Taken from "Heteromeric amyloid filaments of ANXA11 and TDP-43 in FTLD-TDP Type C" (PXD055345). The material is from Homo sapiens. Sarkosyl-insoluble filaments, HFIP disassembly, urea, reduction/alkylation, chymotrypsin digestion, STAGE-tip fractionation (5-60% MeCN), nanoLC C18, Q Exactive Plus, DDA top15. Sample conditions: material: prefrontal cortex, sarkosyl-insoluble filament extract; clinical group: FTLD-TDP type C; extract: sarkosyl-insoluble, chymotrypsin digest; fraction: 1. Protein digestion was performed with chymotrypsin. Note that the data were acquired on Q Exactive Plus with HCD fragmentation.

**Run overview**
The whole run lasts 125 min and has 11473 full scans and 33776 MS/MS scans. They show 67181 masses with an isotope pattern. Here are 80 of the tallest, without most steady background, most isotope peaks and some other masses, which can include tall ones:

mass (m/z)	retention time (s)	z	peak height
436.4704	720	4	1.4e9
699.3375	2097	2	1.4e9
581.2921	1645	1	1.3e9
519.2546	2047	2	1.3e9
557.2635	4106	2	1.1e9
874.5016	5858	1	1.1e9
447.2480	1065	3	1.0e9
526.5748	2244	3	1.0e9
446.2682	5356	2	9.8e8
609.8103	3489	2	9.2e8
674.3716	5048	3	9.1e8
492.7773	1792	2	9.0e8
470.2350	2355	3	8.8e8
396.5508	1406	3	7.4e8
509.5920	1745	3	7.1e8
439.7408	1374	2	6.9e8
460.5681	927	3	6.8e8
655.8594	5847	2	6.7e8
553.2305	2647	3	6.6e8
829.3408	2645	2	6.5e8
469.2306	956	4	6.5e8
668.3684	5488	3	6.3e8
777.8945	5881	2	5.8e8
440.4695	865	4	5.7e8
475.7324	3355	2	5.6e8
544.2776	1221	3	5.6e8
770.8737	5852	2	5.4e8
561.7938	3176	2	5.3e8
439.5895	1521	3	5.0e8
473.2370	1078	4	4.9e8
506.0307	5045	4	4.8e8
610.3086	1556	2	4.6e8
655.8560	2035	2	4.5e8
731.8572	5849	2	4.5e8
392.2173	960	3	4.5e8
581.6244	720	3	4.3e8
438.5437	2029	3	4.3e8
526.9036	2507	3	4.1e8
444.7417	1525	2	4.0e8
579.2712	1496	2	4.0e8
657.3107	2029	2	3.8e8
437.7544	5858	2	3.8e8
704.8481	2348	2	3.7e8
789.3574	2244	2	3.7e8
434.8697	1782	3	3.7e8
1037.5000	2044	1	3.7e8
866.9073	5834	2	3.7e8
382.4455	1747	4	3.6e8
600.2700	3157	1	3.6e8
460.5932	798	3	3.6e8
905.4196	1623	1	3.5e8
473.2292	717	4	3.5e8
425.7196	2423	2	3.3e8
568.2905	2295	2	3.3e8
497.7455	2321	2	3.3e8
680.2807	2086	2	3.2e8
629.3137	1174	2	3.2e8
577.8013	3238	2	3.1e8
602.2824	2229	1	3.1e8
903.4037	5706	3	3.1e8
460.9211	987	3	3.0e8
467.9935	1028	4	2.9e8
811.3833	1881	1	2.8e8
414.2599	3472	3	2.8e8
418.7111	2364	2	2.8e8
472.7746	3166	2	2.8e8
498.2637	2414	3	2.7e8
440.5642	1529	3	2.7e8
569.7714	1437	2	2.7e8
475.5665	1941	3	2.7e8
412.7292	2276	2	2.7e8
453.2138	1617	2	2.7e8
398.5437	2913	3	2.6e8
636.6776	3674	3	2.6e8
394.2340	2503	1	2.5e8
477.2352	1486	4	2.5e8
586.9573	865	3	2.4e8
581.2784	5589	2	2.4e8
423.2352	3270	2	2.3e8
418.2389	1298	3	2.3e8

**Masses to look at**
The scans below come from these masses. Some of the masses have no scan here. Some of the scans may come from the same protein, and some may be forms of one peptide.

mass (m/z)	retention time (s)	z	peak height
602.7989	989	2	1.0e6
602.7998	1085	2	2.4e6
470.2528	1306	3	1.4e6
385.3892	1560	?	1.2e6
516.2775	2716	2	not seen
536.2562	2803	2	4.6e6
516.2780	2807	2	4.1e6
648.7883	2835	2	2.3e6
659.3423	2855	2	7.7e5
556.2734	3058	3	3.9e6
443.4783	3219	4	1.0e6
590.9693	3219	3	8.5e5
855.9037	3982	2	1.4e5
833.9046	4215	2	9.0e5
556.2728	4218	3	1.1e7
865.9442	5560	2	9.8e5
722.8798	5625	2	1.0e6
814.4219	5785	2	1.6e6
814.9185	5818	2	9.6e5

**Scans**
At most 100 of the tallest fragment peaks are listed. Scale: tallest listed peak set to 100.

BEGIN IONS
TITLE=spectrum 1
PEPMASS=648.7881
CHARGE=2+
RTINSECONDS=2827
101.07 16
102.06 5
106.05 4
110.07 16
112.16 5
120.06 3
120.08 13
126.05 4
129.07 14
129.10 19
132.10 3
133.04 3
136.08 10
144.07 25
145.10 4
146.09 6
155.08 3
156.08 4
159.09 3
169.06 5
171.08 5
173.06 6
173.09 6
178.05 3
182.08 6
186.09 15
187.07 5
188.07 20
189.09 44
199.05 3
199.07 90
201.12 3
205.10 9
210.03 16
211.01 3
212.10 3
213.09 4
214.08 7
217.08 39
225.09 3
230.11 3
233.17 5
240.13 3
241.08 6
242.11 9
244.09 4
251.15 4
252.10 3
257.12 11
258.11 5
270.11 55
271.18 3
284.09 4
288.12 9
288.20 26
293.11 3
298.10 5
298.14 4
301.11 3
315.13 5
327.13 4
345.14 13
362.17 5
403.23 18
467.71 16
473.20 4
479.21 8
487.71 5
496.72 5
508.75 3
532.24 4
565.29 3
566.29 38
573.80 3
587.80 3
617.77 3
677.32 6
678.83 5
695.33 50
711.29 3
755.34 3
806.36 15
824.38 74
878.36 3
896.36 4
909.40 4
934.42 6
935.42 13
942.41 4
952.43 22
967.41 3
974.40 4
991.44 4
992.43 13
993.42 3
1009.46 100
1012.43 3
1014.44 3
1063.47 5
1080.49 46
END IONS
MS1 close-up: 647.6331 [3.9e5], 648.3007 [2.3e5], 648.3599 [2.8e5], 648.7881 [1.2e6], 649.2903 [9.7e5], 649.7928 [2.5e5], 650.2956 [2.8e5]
Potential peptides:
1) DTAGQEEYDRL	99%
Source protein: Rho-related GTP-binding protein RhoG (RHOG, P84095)
Peak annotations: 1009.46 y8 | 199.07 b2-H2O | 824.38 y6 | 270.11 b3-H2O | 695.33 y5 | 1080.49 y9 | 189.09 a2 | 217.08 b2 | 566.29 y4 | 288.20 y2 | 952.43 y7 | 403.23 y3 | 101.07 imm. Q | 467.71 y7-H2O²⁺ | 186.09 int GQ | 806.36 y6-H2O | 129.07 int AG | 992.43 y8-NH3 | 345.14 b4 | 935.42 y7-NH3 | 257.12 int AGQ | 136.08 imm. Y | 288.12 b3 | 173.09 int TA | 677.32 y5-H2O | 934.42 y7-H2O | 496.72 y8-NH3²⁺ | 102.06 imm. E | 1063.47 y9-NH3 | 258.11 int QE | 315.13 int GQE | 532.24 y9-NH3²⁺ | 145.10 int TA-CO | 327.13 b4-H2O | 473.20 b5 | 991.44 y8-H2O | 132.10 y1 | 293.11 int EY | 155.08 int TA-H2O | 271.18 y2-NH3 | 212.10 int TAG-H2O | 230.11 int TAG

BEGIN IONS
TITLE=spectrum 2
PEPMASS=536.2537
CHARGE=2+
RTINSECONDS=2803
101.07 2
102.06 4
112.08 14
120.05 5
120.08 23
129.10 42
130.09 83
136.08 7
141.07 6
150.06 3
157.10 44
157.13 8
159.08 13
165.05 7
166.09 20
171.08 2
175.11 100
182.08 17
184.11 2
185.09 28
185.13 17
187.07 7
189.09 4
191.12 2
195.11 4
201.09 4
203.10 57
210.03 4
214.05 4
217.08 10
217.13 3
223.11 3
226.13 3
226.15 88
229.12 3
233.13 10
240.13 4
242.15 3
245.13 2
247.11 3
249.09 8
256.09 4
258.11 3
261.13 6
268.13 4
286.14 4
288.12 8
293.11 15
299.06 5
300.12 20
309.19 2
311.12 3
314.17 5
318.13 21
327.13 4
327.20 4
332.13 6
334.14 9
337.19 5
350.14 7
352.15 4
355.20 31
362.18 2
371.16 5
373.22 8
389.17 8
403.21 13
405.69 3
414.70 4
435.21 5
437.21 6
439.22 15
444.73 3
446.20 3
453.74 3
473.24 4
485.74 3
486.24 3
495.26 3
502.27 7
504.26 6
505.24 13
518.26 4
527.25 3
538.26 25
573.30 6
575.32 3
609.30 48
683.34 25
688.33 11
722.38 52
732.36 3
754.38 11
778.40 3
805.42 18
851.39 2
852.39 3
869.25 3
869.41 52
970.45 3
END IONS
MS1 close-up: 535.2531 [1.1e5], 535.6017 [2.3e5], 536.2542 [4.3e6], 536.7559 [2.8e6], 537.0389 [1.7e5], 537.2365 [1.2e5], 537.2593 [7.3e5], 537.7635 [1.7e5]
Potential peptides:
1) TTN[Deamidated]AFPKEY	99%
Source protein: Rho-related GTP-binding protein RhoG (RHOG, P84095)
Peak annotations: 175.11 a2 | 203.10 b2 | 869.41 y7 | 355.20 int PKE | 185.09 b2-H2O | 683.34 y5 | 120.08 imm. F | 318.13 b3 | 300.12 b3-H2O | 182.08 y1 | 439.22 y3 | 293.11 y2-H2O | 754.38 y6 | 334.14 int N[Deamidated]AF | 389.17 b4 | 373.22 int FPK | 288.12 int TN[Deamidated]A | 136.08 imm. Y | 502.27 int FPKE | 371.16 b4-H2O | 337.19 int PKE-H2O | 102.06 imm. E | 518.26 y4-H2O | 970.45 y8 | 311.12 y2 | 527.25 parent-H2O²⁺ | 851.39 y7-H2O

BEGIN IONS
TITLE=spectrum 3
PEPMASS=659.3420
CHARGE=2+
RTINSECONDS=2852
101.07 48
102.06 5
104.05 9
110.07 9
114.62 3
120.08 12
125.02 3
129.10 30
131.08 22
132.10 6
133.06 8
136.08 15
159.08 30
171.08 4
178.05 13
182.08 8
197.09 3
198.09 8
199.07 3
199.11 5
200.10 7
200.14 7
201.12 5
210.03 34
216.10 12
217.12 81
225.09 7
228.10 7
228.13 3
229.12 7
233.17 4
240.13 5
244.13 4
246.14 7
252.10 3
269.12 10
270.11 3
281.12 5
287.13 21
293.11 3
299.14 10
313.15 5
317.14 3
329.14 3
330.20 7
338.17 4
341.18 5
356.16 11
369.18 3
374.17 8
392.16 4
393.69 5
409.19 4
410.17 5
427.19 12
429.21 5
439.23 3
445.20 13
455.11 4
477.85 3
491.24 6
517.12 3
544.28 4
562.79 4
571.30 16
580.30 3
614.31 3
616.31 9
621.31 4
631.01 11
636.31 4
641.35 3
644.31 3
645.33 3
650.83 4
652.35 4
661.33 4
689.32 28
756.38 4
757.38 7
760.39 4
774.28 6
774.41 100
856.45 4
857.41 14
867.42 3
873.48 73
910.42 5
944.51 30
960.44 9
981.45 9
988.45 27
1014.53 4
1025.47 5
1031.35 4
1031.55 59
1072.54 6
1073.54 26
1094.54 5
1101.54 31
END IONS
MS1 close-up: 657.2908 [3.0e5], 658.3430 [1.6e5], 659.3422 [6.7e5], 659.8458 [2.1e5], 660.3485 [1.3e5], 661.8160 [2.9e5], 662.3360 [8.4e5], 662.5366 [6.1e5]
Potential peptides:
1) SAQSAVDGRTVNL	99%
Source protein: Rho-related GTP-binding protein RhoG (RHOG, P84095)
Peak annotations: 774.41 y7 | 873.48 y8 | 1031.55 y10 | 101.07 imm. Q | 159.08 b2 | 944.51 y9 | 131.08 a2 | 287.13 b3 | 571.30 y11-H2O²⁺ | 445.20 b5 | 427.19 b5-H2O | 356.16 b4-H2O | 269.12 b3-H2O | 374.17 b4 | 757.38 y7-NH3 | 246.14 y2 | 229.12 y2-NH3 | 1072.54 b11 | 132.10 y1 | 856.45 y8-NH3 | 650.83 parent-NH3²⁺ | 544.28 b6 | 580.30 y11²⁺ | 228.13 y2-H2O | 270.11 b3-NH3

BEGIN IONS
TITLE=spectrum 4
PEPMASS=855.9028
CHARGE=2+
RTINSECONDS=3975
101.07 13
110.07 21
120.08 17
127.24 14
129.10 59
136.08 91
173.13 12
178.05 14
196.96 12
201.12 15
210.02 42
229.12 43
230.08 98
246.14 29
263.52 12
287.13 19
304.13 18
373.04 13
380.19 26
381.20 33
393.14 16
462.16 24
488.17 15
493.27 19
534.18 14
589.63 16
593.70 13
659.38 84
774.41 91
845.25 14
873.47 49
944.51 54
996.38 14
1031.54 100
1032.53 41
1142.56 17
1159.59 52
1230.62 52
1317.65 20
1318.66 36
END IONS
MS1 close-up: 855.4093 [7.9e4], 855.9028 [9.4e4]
Potential peptides:
1) DNYSAQSAVDGRTVNL at M+1	90%
Source protein: Rho-related GTP-binding protein RhoG (RHOG, P84095)
Peak annotations: 1031.54 y10 | 230.08 b2 | 774.41 y7 | 136.08 imm. Y | 659.38 y6 | 944.51 y9 | 1159.59 y11 | 1230.62 y12 | 873.47 y8 | 229.12 y2-NH3 | 246.14 y2 | 462.16 b4-H2O | 287.13 int SAQ | 1142.56 y11-NH3 | 393.14 b3 | 201.12 int TV | 534.18 b5-NH3 | 101.07 imm. Q | 173.13 int TV-CO

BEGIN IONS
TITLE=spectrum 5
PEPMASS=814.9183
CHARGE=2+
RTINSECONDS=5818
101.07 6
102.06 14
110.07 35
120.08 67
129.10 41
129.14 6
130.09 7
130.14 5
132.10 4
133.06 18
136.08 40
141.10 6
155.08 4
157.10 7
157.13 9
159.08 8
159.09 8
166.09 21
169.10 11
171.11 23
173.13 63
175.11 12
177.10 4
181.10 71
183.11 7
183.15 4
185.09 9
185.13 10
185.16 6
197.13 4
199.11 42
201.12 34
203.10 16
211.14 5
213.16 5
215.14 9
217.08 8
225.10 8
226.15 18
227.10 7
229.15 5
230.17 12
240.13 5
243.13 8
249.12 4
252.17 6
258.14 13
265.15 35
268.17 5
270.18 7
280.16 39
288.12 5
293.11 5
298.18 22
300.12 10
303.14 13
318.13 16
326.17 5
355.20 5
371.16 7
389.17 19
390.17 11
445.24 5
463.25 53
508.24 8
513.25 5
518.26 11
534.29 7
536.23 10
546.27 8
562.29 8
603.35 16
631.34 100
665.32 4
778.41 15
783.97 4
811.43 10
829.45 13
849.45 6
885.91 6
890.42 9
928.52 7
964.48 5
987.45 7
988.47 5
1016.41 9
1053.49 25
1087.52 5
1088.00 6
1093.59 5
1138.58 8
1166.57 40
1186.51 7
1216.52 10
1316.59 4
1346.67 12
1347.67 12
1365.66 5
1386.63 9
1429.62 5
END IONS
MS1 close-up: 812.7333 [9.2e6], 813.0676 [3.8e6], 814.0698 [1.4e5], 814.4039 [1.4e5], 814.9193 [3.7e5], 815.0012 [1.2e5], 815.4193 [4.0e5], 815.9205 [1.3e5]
Against scan 2, the neutral mass is about 557.33 Da heavier. Recurring here: scan 2's b2, b3 and b4.
Potential peptides:
1) TTN[Deamidated]AFPKEYIPTVF	90%
Source protein: Rho-related GTP-binding protein RhoG (RHOG, P84095)
Peak annotations: 631.34 int PKEYI | 120.08 imm. F | 463.25 y4 | 136.08 imm. Y | 1166.57 b10 | 280.16 int PTV-H2O | 265.15 y2 | 1053.49 b9 | 298.18 int PTV | 166.09 y1 | 389.17 b4 | 318.13 b3 | 203.10 b2 | 102.06 imm. E | 1347.67 b12-H2O M+1 | 175.11 a2 | 1346.67 b12-H2O | 518.26 int PKEY | 536.23 b5 | 300.12 b3-H2O | 890.42 b8 | 185.09 b2-H2O | 1138.58 a10 | 508.24 a5 | 371.16 b4-H2O | 534.29 int KEYI | 1093.59 y9 | 288.12 int TN[Deamidated]A | 355.20 int PKE | 445.24 y4-H2O

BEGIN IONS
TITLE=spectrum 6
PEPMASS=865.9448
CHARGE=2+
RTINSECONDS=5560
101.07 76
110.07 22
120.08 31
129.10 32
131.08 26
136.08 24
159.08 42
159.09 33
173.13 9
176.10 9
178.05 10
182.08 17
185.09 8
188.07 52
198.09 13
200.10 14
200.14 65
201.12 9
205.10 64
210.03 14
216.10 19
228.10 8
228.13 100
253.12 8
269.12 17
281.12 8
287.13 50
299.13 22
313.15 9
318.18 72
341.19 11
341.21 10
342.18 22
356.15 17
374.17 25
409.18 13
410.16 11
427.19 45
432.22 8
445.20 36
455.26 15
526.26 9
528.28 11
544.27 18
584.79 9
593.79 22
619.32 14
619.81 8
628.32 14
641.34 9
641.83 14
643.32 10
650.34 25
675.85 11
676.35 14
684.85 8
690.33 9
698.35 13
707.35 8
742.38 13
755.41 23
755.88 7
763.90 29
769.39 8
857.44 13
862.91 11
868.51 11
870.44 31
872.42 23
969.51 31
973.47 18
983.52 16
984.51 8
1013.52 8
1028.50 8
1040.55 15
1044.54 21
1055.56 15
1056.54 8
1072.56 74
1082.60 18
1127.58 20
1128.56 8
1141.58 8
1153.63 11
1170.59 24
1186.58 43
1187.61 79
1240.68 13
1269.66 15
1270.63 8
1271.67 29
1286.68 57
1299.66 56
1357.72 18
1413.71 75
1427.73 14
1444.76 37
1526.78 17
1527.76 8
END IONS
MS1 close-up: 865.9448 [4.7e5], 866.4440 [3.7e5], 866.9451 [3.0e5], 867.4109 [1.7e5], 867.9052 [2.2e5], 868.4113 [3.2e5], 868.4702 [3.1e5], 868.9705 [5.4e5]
Relative to scan 3, this peptide measures about 413.21 Da heavier. The peaks in common include that scan's b2, b3, b4, b5 and b6. Moved by the same mass: that scan's y7 to 1187.61 (y10 here), y8 to 1286.68 (y11 here), y9 to 1357.72 (y12 here), y10 to 1444.76 (y13 here).
Potential peptides:
1) SAQSAVDGRTVNLNLW	99%
Source protein: Rho-related GTP-binding protein RhoG (RHOG, P84095)
Peak annotations: 228.13 int NL | 1187.61 y10 | 101.07 imm. Q | 1413.71 b14 | 318.18 y2 | 200.14 int NL-CO | 205.10 y1 | 1286.68 y11 | 1299.66 b13 | 287.13 b3 | 427.19 b5-H2O | 1186.58 b12 | 159.08 b2 | 1444.76 y13 | 445.20 b5 | 159.09 imm. W | 1271.67 a13 | 763.90 b15²⁺ | 131.08 a2 | 650.34 b13²⁺ | 374.17 b4 | 1170.59 y10-NH3 | 872.42 b9 | 593.79 b12²⁺ | 342.18 int NLN | 216.10 int QS | 973.47 b10 | 544.27 b6 | 1357.72 y12 | 269.12 b3-H2O | 356.15 b4-H2O | 1526.78 b15 | 1269.66 y11-NH3 | 455.26 int NLNL | 1055.56 y9-NH3 | 200.10 int AQ | 1427.73 y13-NH3 | 641.83 b13-NH3²⁺ | 198.09 int QS-H2O | 698.35 b14-H2O²⁺ | 857.44 parent-NH3²⁺ | 528.28 y4-NH3 | 173.13 int TV-CO | 641.34 b13-H2O²⁺ | 526.26 b6-H2O | 201.12 int TV | 584.79 b12-H2O²⁺ | 432.22 y3

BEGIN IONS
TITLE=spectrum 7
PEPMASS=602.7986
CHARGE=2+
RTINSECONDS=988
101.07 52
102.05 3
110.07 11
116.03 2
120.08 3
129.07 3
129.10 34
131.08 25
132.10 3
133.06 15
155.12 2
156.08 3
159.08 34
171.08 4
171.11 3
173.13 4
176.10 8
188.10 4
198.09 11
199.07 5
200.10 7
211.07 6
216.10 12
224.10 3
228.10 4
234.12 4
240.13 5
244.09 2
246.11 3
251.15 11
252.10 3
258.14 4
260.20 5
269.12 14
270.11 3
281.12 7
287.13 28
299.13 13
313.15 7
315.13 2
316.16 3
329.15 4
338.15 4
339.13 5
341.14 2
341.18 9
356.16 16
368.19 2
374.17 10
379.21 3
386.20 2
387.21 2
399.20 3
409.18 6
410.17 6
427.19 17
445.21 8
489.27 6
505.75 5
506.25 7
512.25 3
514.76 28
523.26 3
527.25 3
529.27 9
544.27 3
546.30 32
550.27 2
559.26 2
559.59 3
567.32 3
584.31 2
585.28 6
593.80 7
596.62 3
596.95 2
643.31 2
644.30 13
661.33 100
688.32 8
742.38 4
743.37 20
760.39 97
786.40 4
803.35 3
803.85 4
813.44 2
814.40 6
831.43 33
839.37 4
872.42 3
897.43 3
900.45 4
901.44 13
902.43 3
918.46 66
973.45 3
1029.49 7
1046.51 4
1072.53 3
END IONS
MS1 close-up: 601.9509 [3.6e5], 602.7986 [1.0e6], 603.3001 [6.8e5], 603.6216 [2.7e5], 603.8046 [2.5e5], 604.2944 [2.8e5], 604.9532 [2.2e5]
Relative to scan 3, this peptide measures about 113.09 Da lighter. Recurring here: that scan's b2, b3, b4, b5, b6 and b11. Shifted by that mass: that scan's y2 to 133.06 (y1 here), y7 to 661.33 (y6 here), y8 to 760.39 (y7 here), y9 to 831.43 (y8 here), y10 to 918.46 (y9 here).
Potential peptides:
1) SAQSAVDGRTVN	99%
Source protein: Rho-related GTP-binding protein RhoG (RHOG, P84095)
Peak annotations: 661.33 y6 | 760.39 y7 | 918.46 y9 | 101.07 imm. Q | 159.08 b2 | 831.43 y8 | 546.30 y5 | 514.76 y10-H2O²⁺ | 287.13 b3 | 131.08 a2 | 743.37 y7-NH3 | 427.19 b5-H2O | 356.16 b4-H2O | 133.06 y1 | 269.12 b3-H2O | 901.44 y9-NH3 | 644.30 y6-NH3 | 216.10 int QS | 198.09 int QS-H2O | 374.17 b4 | 529.27 y5-NH3 | 445.21 b5 | 200.10 int AQ | 593.80 parent-H2O²⁺ | 1029.49 y10-NH3 | 489.27 y4 | 814.40 y8-NH3 | 240.13 int SAV-H2O | 258.14 int SAV | 188.10 int QS-CO | 1046.51 y10 | 742.38 y7-H2O | 900.45 y9-H2O | 544.27 b6 | 872.42 b9 | 1072.53 b11 | 270.11 b3-NH3 | 171.11 int AV | 550.27 y11-H2O²⁺ | 643.31 y6-H2O | 116.03 y1-NH3

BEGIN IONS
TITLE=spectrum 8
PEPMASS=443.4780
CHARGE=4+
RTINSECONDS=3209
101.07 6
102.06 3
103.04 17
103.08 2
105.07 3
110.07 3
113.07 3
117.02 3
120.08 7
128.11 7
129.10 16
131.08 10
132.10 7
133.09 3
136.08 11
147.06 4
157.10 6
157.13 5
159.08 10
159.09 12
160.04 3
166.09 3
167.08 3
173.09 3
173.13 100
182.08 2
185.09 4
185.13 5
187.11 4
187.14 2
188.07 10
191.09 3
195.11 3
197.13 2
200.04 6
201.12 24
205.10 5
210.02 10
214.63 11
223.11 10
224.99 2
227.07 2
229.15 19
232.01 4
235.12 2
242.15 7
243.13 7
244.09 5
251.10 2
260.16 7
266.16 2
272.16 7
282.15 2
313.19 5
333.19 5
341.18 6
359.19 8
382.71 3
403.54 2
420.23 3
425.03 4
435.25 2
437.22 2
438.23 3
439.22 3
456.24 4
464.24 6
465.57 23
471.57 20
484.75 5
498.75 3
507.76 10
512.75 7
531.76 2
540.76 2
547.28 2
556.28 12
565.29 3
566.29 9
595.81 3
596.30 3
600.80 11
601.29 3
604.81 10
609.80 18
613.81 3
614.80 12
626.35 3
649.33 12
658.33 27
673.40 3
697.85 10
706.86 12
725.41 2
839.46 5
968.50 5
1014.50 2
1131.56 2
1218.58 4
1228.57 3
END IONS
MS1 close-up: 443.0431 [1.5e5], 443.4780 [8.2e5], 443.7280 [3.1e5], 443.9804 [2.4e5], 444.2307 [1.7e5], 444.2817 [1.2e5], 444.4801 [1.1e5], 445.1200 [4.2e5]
Potential peptides:
1) SIASPPSYENVRHKW	99%
Source protein: Rho-related GTP-binding protein RhoG (RHOG, P84095)
Peak annotations: 173.13 a2 | 658.33 y10²⁺ | 201.12 b2 | 471.57 y11³⁺ | 609.80 y9²⁺ | 159.09 imm. W | 649.33 y10-H2O²⁺ | 706.86 y11²⁺ | 600.80 y9-H2O²⁺ | 136.08 imm. Y | 697.85 y11-H2O²⁺ | 159.08 int AS | 131.08 int AS-CO | 223.11 int SY-CO | 566.29 y8²⁺ | 359.19 b4 | 272.16 b3 | 341.18 b4-H2O | 157.10 int SP-CO | 244.09 int EN | 484.75 y7²⁺ | 839.46 y6 | 205.10 y1 | 157.13 int IA-CO | 185.13 int IA | 333.19 y2 | 968.50 y7 | 185.09 int SP | 456.24 b5 | 1218.58 y9 | 626.35 y4 | 601.29 y9-NH3²⁺ | 439.22 y10³⁺ | 102.06 imm. E | 110.07 imm. H | 438.23 b5-H2O | 195.11 int PP | 167.08 int SP-H2O | 420.23 y6²⁺ | 251.10 int SY | 266.16 int HK | 1131.56 y8 | 282.15 int SPP | 725.41 y5

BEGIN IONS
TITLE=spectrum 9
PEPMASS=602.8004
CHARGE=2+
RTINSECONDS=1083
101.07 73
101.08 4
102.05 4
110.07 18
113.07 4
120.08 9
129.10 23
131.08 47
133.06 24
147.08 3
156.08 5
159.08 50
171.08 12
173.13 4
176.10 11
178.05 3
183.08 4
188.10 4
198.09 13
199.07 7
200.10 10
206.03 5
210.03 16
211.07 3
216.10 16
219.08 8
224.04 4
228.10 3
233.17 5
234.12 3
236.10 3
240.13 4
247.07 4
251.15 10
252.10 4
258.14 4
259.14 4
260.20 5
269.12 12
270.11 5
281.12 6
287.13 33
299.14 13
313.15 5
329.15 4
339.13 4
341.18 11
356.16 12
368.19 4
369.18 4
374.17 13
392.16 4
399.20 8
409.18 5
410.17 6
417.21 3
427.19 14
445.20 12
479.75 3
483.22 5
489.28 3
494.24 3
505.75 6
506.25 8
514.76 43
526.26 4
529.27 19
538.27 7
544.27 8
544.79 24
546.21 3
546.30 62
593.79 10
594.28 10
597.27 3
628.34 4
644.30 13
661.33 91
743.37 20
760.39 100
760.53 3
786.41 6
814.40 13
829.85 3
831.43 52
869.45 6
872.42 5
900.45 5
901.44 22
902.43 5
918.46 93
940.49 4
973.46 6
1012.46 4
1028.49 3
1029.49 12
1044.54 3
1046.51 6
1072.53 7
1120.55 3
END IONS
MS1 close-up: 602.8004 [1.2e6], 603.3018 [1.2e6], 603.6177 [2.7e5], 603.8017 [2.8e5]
Same precursor as scan 7, but 2 min later. Recurring here: scan 7's y1, y4, y5, y6, y7, y8, y9 and y10.
Potential peptides:
1) SAQSAVDGRTVN	99%
Source protein: Rho-related GTP-binding protein RhoG (RHOG, P84095)
Peak annotations: 760.39 y7 | 918.46 y9 | 661.33 y6 | 101.07 imm. Q | 546.30 y5 | 831.43 y8 | 159.08 b2 | 131.08 a2 | 514.76 y10-H2O²⁺ | 287.13 b3 | 133.06 y1 | 901.44 y9-NH3 | 743.37 y7-NH3 | 529.27 y5-NH3 | 216.10 int QS | 427.19 b5-H2O | 814.40 y8-NH3 | 198.09 int QS-H2O | 644.30 y6-NH3 | 374.17 b4 | 356.16 b4-H2O | 269.12 b3-H2O | 445.20 b5 | 1029.49 y10-NH3 | 200.10 int AQ | 594.28 parent-NH3²⁺ | 593.79 parent-H2O²⁺ | 544.27 b6 | 1072.53 b11 | 973.46 b10 | 1046.51 y10 | 900.45 y9-H2O | 872.42 b9 | 270.11 b3-NH3 | 240.13 int SAV-H2O | 188.10 int QS-CO | 259.14 a3 | 258.14 int SAV | 526.26 b6-H2O | 1044.54 a11 | 489.28 y4 | 417.21 a5

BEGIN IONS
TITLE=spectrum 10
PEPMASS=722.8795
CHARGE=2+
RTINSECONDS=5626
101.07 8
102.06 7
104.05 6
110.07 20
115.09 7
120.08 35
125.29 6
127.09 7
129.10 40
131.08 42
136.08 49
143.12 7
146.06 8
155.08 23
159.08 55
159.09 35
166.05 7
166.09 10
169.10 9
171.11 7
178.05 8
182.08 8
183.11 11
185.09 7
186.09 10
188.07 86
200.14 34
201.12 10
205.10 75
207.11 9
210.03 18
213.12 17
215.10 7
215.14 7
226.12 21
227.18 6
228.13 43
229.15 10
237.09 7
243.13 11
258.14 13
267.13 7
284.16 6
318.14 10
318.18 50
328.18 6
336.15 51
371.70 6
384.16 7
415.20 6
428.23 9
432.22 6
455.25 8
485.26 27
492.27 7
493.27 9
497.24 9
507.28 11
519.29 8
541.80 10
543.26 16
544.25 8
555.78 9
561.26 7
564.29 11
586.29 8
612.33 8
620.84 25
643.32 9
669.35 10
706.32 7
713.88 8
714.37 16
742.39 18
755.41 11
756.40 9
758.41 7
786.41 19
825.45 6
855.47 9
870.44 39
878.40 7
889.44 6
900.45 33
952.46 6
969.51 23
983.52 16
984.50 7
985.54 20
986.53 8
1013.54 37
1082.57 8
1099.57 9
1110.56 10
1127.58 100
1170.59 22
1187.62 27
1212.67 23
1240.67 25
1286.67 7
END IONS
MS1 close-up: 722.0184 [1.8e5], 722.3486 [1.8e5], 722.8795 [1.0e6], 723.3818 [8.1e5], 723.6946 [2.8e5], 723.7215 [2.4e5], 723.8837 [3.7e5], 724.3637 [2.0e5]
Against scan 6, this peptide measures about 286.13 Da lighter. Recurring here: that scan's b2, y1, y2, y3 and y10. Shifted by that mass, divided by the ion's charge: scan 6's b6 to 258.14 (b3 here), b9 to 586.29 (b6 here), b12 to 900.45 (b9 here), b13 to 1013.54 (b10 here), b13²⁺ to 507.28 (b10²⁺ here).
Potential peptides:
1) SAVDGRTVNLNLW	99%
Source protein: Rho-related GTP-binding protein RhoG (RHOG, P84095)
Peak annotations: 1127.58 b11 | 205.10 y1 | 159.08 b2 | 318.18 y2 | 131.08 a2 | 1013.54 b10 | 159.09 imm. W | 900.45 b9 | 1187.62 y10 | 1240.67 b12 | 620.84 b12²⁺ | 1212.67 a12 | 1170.59 y10-NH3 | 985.54 a10 | 786.41 b8 | 714.37 parent-NH3²⁺ | 258.14 b3 | 507.28 b10²⁺ | 564.29 b11²⁺ | 555.78 b11-NH3²⁺ | 612.33 b12-NH3²⁺ | 713.88 parent-H2O²⁺ | 586.29 b6 | 432.22 y3 | 415.20 y3-NH3

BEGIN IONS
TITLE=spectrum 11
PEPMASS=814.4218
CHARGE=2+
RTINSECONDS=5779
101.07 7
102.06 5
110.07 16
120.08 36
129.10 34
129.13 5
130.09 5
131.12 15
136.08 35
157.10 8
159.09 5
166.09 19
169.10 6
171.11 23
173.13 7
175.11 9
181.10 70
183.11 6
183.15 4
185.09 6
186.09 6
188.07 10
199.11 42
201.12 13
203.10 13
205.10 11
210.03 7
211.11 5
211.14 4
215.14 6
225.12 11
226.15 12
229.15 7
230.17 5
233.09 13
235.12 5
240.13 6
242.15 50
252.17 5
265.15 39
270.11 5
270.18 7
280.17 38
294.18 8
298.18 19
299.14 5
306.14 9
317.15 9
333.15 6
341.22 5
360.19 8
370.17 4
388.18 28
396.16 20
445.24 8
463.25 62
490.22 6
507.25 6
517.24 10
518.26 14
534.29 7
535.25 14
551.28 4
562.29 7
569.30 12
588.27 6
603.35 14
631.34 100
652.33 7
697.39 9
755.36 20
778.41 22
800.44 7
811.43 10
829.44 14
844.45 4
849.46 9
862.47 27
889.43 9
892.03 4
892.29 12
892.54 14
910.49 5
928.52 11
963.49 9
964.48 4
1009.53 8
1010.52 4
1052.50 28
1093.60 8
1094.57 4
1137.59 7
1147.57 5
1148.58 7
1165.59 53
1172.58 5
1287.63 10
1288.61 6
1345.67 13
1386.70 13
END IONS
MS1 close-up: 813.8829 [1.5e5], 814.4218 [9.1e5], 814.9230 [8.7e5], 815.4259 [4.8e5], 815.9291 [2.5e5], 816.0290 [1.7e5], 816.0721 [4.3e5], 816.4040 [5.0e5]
Compared with scan 5, this peptide measures about 0.99 Da lighter. Shared peaks include that scan's b2, y1, y2, y4 and y9. Shifted by that mass: that scan's b3 to 317.15, b4 to 388.18, b5 to 535.25, b8 to 889.43, b9 to 1052.50.
Potential peptides:
1) TTNAFPKEYIPTVF	99%
Source protein: Rho-related GTP-binding protein RhoG (RHOG, P84095)
Peak annotations: 631.34 int PKEYI | 463.25 y4 | 1165.59 b10 | 265.15 y2 | 280.17 int PTV-H2O | 120.08 imm. F | 136.08 imm. Y | 388.18 b4 | 1052.50 b9 | 298.18 int PTV | 166.09 y1 | 535.25 b5 | 518.26 int PKEY | 1345.67 b12-H2O | 203.10 b2 | 517.24 b5-H2O | 889.43 b8 | 317.15 b3 | 175.11 a2 | 445.24 y4-H2O | 1093.60 y9 | 360.19 a4 | 1137.59 a10 | 534.29 int KEYI | 333.15 int NAF | 185.09 b2-H2O | 507.25 a5 | 299.14 b3-H2O | 102.06 imm. E | 370.17 b4-H2O

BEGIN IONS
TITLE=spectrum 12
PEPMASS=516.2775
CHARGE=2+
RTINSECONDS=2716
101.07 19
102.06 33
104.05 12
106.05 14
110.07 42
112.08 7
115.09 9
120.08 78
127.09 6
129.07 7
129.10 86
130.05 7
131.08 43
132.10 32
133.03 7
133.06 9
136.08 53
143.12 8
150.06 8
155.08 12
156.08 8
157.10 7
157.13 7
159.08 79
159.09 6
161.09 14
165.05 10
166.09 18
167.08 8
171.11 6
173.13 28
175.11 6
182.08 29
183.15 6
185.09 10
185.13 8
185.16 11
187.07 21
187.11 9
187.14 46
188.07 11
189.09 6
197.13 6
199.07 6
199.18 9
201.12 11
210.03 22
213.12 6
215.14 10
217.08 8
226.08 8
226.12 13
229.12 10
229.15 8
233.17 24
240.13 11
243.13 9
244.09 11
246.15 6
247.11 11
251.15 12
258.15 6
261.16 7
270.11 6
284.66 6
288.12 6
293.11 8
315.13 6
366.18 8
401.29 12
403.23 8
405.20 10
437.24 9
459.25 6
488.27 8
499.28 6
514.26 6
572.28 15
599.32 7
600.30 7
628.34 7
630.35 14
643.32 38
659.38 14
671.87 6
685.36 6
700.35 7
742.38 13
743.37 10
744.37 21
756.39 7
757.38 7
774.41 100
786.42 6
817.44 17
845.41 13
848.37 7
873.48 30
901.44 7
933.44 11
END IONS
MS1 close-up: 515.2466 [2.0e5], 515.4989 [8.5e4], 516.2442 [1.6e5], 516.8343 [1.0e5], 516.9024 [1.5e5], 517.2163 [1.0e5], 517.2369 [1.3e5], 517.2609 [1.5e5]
Compared with scan 3, this peptide measures about 286.13 Da lighter. The peaks in common include that scan's b2, y1, y2, y7 and y8. Moved by the same mass, divided by the ion's charge: scan 3's b6 to 258.15 (b3 here), b11 to 786.42 (b8 here), y11²⁺ to 437.24 (y8²⁺ here).
Potential peptides:
1) SAVDGRTVNL	98%
Source protein: Rho-related GTP-binding protein RhoG (RHOG, P84095)
Peak annotations: 774.41 y7 | 159.08 b2 | 131.08 a2 | 132.10 y1 | 873.48 y8 | 659.38 y6 | 240.13 b3-H2O | 229.12 y2-NH3 | 437.24 y8²⁺ | 756.39 y7-H2O | 757.38 y7-NH3 | 258.15 b3 | 246.15 y2 | 786.42 b8

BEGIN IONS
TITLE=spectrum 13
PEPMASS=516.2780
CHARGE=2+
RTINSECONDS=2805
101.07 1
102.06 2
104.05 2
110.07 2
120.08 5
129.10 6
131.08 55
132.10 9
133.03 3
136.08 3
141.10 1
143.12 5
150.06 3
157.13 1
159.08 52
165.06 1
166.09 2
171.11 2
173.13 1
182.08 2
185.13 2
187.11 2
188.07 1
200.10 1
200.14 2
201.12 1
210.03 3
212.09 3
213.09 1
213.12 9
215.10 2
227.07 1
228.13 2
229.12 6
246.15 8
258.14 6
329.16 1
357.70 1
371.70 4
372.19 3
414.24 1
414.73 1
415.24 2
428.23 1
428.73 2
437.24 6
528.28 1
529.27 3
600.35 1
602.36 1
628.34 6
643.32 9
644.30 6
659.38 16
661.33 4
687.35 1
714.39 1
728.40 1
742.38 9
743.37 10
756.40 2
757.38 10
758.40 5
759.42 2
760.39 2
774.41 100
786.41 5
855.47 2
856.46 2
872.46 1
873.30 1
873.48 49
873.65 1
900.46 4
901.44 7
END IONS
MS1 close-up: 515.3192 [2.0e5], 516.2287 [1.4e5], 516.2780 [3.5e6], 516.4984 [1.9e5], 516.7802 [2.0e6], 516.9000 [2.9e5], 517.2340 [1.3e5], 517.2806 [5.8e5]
The same precursor as scan 12. The peaks in common include that scan's b3, b8, y1, y2, y6, y7, y8 and y8²⁺.
Potential peptides:
1) SAVDGRTVNL	99%
Source protein: Rho-related GTP-binding protein RhoG (RHOG, P84095)
Peak annotations: 774.41 y7 | 131.08 a2 | 159.08 b2 | 873.48 y8 | 659.38 y6 | 757.38 y7-NH3 | 132.10 y1 | 246.15 y2 | 258.14 b3 | 437.24 y8²⁺ | 229.12 y2-NH3 | 786.41 b8 | 143.12 int AV-CO | 900.46 b9 | 171.11 int AV | 856.46 y8-NH3 | 756.40 y7-H2O | 187.11 int VD-CO | 215.10 int VD | 228.13 y2-H2O | 428.73 y8-NH3²⁺ | 855.47 y8-H2O | 602.36 y5 | 201.12 int TV | 687.35 b7 | 173.13 int TV-CO | 428.23 y8-H2O²⁺ | 414.24 int GRTV | 329.16 int DGR | 872.46 a9

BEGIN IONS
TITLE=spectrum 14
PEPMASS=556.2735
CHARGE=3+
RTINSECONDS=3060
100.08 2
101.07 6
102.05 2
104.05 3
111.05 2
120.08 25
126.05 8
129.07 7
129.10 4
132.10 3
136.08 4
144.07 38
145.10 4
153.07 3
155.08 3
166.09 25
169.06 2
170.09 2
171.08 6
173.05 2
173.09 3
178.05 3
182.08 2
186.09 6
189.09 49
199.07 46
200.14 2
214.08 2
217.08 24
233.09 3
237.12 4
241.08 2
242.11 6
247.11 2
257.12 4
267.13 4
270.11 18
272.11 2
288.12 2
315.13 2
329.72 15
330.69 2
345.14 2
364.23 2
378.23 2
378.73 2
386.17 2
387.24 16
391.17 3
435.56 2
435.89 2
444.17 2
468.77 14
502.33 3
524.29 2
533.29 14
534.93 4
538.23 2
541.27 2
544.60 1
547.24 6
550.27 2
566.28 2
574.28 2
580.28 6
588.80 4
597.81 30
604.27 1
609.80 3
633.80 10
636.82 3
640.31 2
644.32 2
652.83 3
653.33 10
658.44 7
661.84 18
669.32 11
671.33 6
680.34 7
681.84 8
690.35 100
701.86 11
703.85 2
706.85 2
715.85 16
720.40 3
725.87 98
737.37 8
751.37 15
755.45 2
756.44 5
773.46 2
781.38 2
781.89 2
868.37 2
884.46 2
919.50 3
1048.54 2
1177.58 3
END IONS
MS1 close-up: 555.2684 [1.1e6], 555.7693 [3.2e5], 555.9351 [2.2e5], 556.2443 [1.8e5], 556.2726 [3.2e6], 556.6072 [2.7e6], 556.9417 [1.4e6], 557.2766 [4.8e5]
Compared with scan 1, this peptide measures about 370.24 Da heavier. Shared peaks include scan 1's b2, b3, b4 and y1. Moved by the same mass: that scan's y2 to 658.44 (y5 here), y3 to 773.46 (y6 here).
Potential peptides:
1) DTAGQEEYDRLRTL	99%
Source protein: Rho-related GTP-binding protein RhoG (RHOG, P84095)
Peak annotations: 690.35 y11²⁺ | 725.87 y12²⁺ | 189.09 a2 | 199.07 b2-H2O | 597.81 y9²⁺ | 217.08 b2 | 270.11 b3-H2O | 661.84 y10²⁺ | 387.24 y6²⁺ | 329.72 y5²⁺ | 468.77 y7²⁺ | 533.29 y8²⁺ | 653.33 y10-NH3²⁺ | 681.84 y11-NH3²⁺ | 129.07 int AG | 658.44 y5 | 101.07 imm. Q | 186.09 int GQ | 756.44 y6-NH3 | 145.10 int TA-CO | 588.80 y9-H2O²⁺ | 136.08 imm. Y | 257.12 int AGQ | 919.50 y7-NH3 | 502.33 y4 | 652.83 y10-H2O²⁺ | 173.09 int TA | 155.08 int TA-H2O | 132.10 y1 | 1177.58 y9-NH3 | 1048.54 y8-NH3 | 755.45 y6-H2O | 773.46 y6 | 550.27 parent-H2O³⁺ | 378.73 y6-NH3²⁺ | 315.13 int GQE | 288.12 b3 | 102.05 imm. E | 444.17 int GQEE | 524.29 y8-H2O²⁺ | 378.23 y6-H2O²⁺ | 386.17 int AGQE | 345.14 b4

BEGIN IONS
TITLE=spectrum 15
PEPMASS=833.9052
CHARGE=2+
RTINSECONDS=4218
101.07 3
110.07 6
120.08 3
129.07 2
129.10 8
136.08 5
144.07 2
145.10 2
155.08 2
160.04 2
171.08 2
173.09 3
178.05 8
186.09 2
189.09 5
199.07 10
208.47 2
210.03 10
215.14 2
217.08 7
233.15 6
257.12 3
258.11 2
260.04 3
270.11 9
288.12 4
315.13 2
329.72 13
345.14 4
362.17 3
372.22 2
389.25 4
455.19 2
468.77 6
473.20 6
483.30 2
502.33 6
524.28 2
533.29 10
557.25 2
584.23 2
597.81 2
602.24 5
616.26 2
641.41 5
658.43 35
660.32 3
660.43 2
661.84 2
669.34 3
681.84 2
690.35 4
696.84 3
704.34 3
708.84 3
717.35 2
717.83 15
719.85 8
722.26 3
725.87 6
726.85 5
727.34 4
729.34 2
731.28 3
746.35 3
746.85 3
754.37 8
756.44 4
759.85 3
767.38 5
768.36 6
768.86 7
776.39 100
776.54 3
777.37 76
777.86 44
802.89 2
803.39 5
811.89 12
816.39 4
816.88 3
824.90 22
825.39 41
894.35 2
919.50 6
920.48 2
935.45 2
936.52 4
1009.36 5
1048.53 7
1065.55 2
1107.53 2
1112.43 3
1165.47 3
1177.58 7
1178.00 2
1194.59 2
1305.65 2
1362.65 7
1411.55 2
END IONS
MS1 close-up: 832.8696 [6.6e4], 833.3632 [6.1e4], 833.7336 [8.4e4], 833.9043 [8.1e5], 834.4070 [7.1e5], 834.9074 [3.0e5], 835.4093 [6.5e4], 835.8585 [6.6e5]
Same neutral mass as scan 14, in a different charge state, but 19 min later. Shared peaks include scan 14's y4, y5, y7²⁺, y8²⁺, y9²⁺, y10²⁺, y11²⁺ and y12²⁺.
Potential peptides:
1) DTAGQEEYDRLRTL	99%
Source protein: Rho-related GTP-binding protein RhoG (RHOG, P84095)
Peak annotations: 776.39 y13²⁺ | 825.39 parent-NH3²⁺ | 658.43 y5 | 824.90 parent-H2O²⁺ | 717.83 b12²⁺ | 533.29 y8²⁺ | 199.07 b2-H2O | 270.11 b3-H2O | 217.08 b2 | 768.86 b13²⁺ M+1 | 1177.58 y9-NH3 | 1362.65 y11-NH3 | 1048.53 y8-NH3 | 233.15 y2 | 768.36 b13²⁺ | 468.77 y7²⁺ | 502.33 y4 | 919.50 y7-NH3 | 725.87 y12²⁺ | 473.20 b5 | 136.08 imm. Y | 767.38 y13-H2O²⁺ | 1009.36 b9 | 189.09 a2 | 641.41 y5-NH3 | 602.24 b6 | 389.25 y3 | 690.35 y11²⁺ | 288.12 b3 | 936.52 y7 | 756.44 y6-NH3 | 345.14 b4 | 1165.47 b10 | 173.09 int TA | 257.12 int AGQ | 731.28 b7 | 101.07 imm. Q | 759.85 b13-NH3²⁺ | 524.28 y8-H2O²⁺ | 597.81 y9²⁺ | 894.35 b8 | 681.84 y11-NH3²⁺ | 372.22 y3-NH3 | 215.14 y2-H2O | 661.84 y10²⁺ | 258.11 int QE | 145.10 int TA-CO | 129.07 int AG | 717.35 y12-NH3²⁺ | 584.23 b6-H2O | 186.09 int GQ | 155.08 int TA-H2O | 1305.65 y10-NH3 | 315.13 int GQE | 455.19 b5-H2O

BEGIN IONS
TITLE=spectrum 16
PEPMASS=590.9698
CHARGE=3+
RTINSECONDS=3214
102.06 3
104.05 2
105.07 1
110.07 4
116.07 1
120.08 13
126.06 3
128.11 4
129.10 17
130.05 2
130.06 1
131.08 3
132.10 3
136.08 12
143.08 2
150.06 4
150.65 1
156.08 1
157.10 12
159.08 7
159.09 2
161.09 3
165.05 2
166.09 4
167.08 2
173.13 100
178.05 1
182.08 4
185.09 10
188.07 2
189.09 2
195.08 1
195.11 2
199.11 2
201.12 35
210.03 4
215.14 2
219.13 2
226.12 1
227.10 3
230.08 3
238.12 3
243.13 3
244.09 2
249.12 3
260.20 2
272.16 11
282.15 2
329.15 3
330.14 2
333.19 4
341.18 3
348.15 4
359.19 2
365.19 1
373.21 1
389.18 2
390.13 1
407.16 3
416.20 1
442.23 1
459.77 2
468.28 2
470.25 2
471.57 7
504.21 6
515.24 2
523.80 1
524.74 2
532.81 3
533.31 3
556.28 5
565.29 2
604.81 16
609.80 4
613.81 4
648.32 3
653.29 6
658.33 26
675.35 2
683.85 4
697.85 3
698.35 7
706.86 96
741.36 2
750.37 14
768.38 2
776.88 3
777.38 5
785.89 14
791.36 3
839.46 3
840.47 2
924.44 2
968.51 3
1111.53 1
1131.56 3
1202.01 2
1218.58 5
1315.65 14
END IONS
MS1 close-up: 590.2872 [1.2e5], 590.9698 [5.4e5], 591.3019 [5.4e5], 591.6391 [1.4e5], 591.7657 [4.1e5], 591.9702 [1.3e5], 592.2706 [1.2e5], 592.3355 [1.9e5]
Same neutral mass as scan 8, at another charge and at about the same time. The peaks in common include that scan's b3, b4, y2, y6, y7, y9²⁺, y10²⁺ and y11²⁺.
Potential peptides:
1) SIASPPSYENVRHKW	99%
Source protein: Rho-related GTP-binding protein RhoG (RHOG, P84095)
Peak annotations: 173.13 a2 | 706.86 y11²⁺ | 201.12 b2 | 658.33 y10²⁺ | 785.89 y13²⁺ | 1315.65 y10 | 750.37 y12²⁺ | 157.10 int SP-CO | 136.08 imm. Y | 272.16 b3 | 185.09 int SP | 159.08 int AS | 698.35 y11-NH3²⁺ | 777.38 y13-NH3²⁺ | 348.15 int PSY | 110.07 imm. H | 333.19 y2 | 609.80 y9²⁺ | 407.16 int YEN | 131.08 int AS-CO | 341.18 b4-H2O | 968.51 y7 | 839.46 y6 | 776.88 y13-H2O²⁺ | 102.06 imm. E | 697.85 y11-H2O²⁺ | 159.09 imm. W | 282.15 int SPP | 195.11 int PP | 244.09 int EN | 167.08 int SP-H2O | 330.14 int PSY-H2O | 359.19 b4 | 470.25 y3

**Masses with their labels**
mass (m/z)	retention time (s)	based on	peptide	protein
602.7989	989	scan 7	SAQSAVDGRTVN	RHOG
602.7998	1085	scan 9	SAQSAVDGRTVN	RHOG
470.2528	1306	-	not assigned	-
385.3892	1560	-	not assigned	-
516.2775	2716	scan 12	SAVDGRTVNL	RHOG
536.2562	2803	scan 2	TTN[Deamidated]AFPKEY	RHOG
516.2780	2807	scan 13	SAVDGRTVNL	RHOG
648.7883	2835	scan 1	DTAGQEEYDRL	RHOG
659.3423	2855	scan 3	SAQSAVDGRTVNL	RHOG
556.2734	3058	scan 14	DTAGQEEYDRLRTL	RHOG
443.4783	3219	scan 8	SIASPPSYENVRHKW	RHOG
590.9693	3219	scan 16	SIASPPSYENVRHKW	RHOG
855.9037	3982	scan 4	DNYSAQSAVDGRTVNL at M+1	RHOG
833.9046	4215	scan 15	DTAGQEEYDRLRTL	RHOG
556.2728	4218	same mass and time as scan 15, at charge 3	DTAGQEEYDRLRTL	RHOG
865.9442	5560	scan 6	SAQSAVDGRTVNLNLW	RHOG
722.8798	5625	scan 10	SAVDGRTVNLNLW	RHOG
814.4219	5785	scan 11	TTNAFPKEYIPTVF	RHOG
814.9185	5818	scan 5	TTN[Deamidated]AFPKEYIPTVF	RHOG

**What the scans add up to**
- Scans 1, 2, 3, 4, 5, 6, 7, 8, 9, 10, 11, 12, 13, 14, 15 and 16: 11 peptides of Rho-related GTP-binding protein RhoG (RHOG, P84095). These scans cover residues 24-70 and 83-97 of its 191 residues.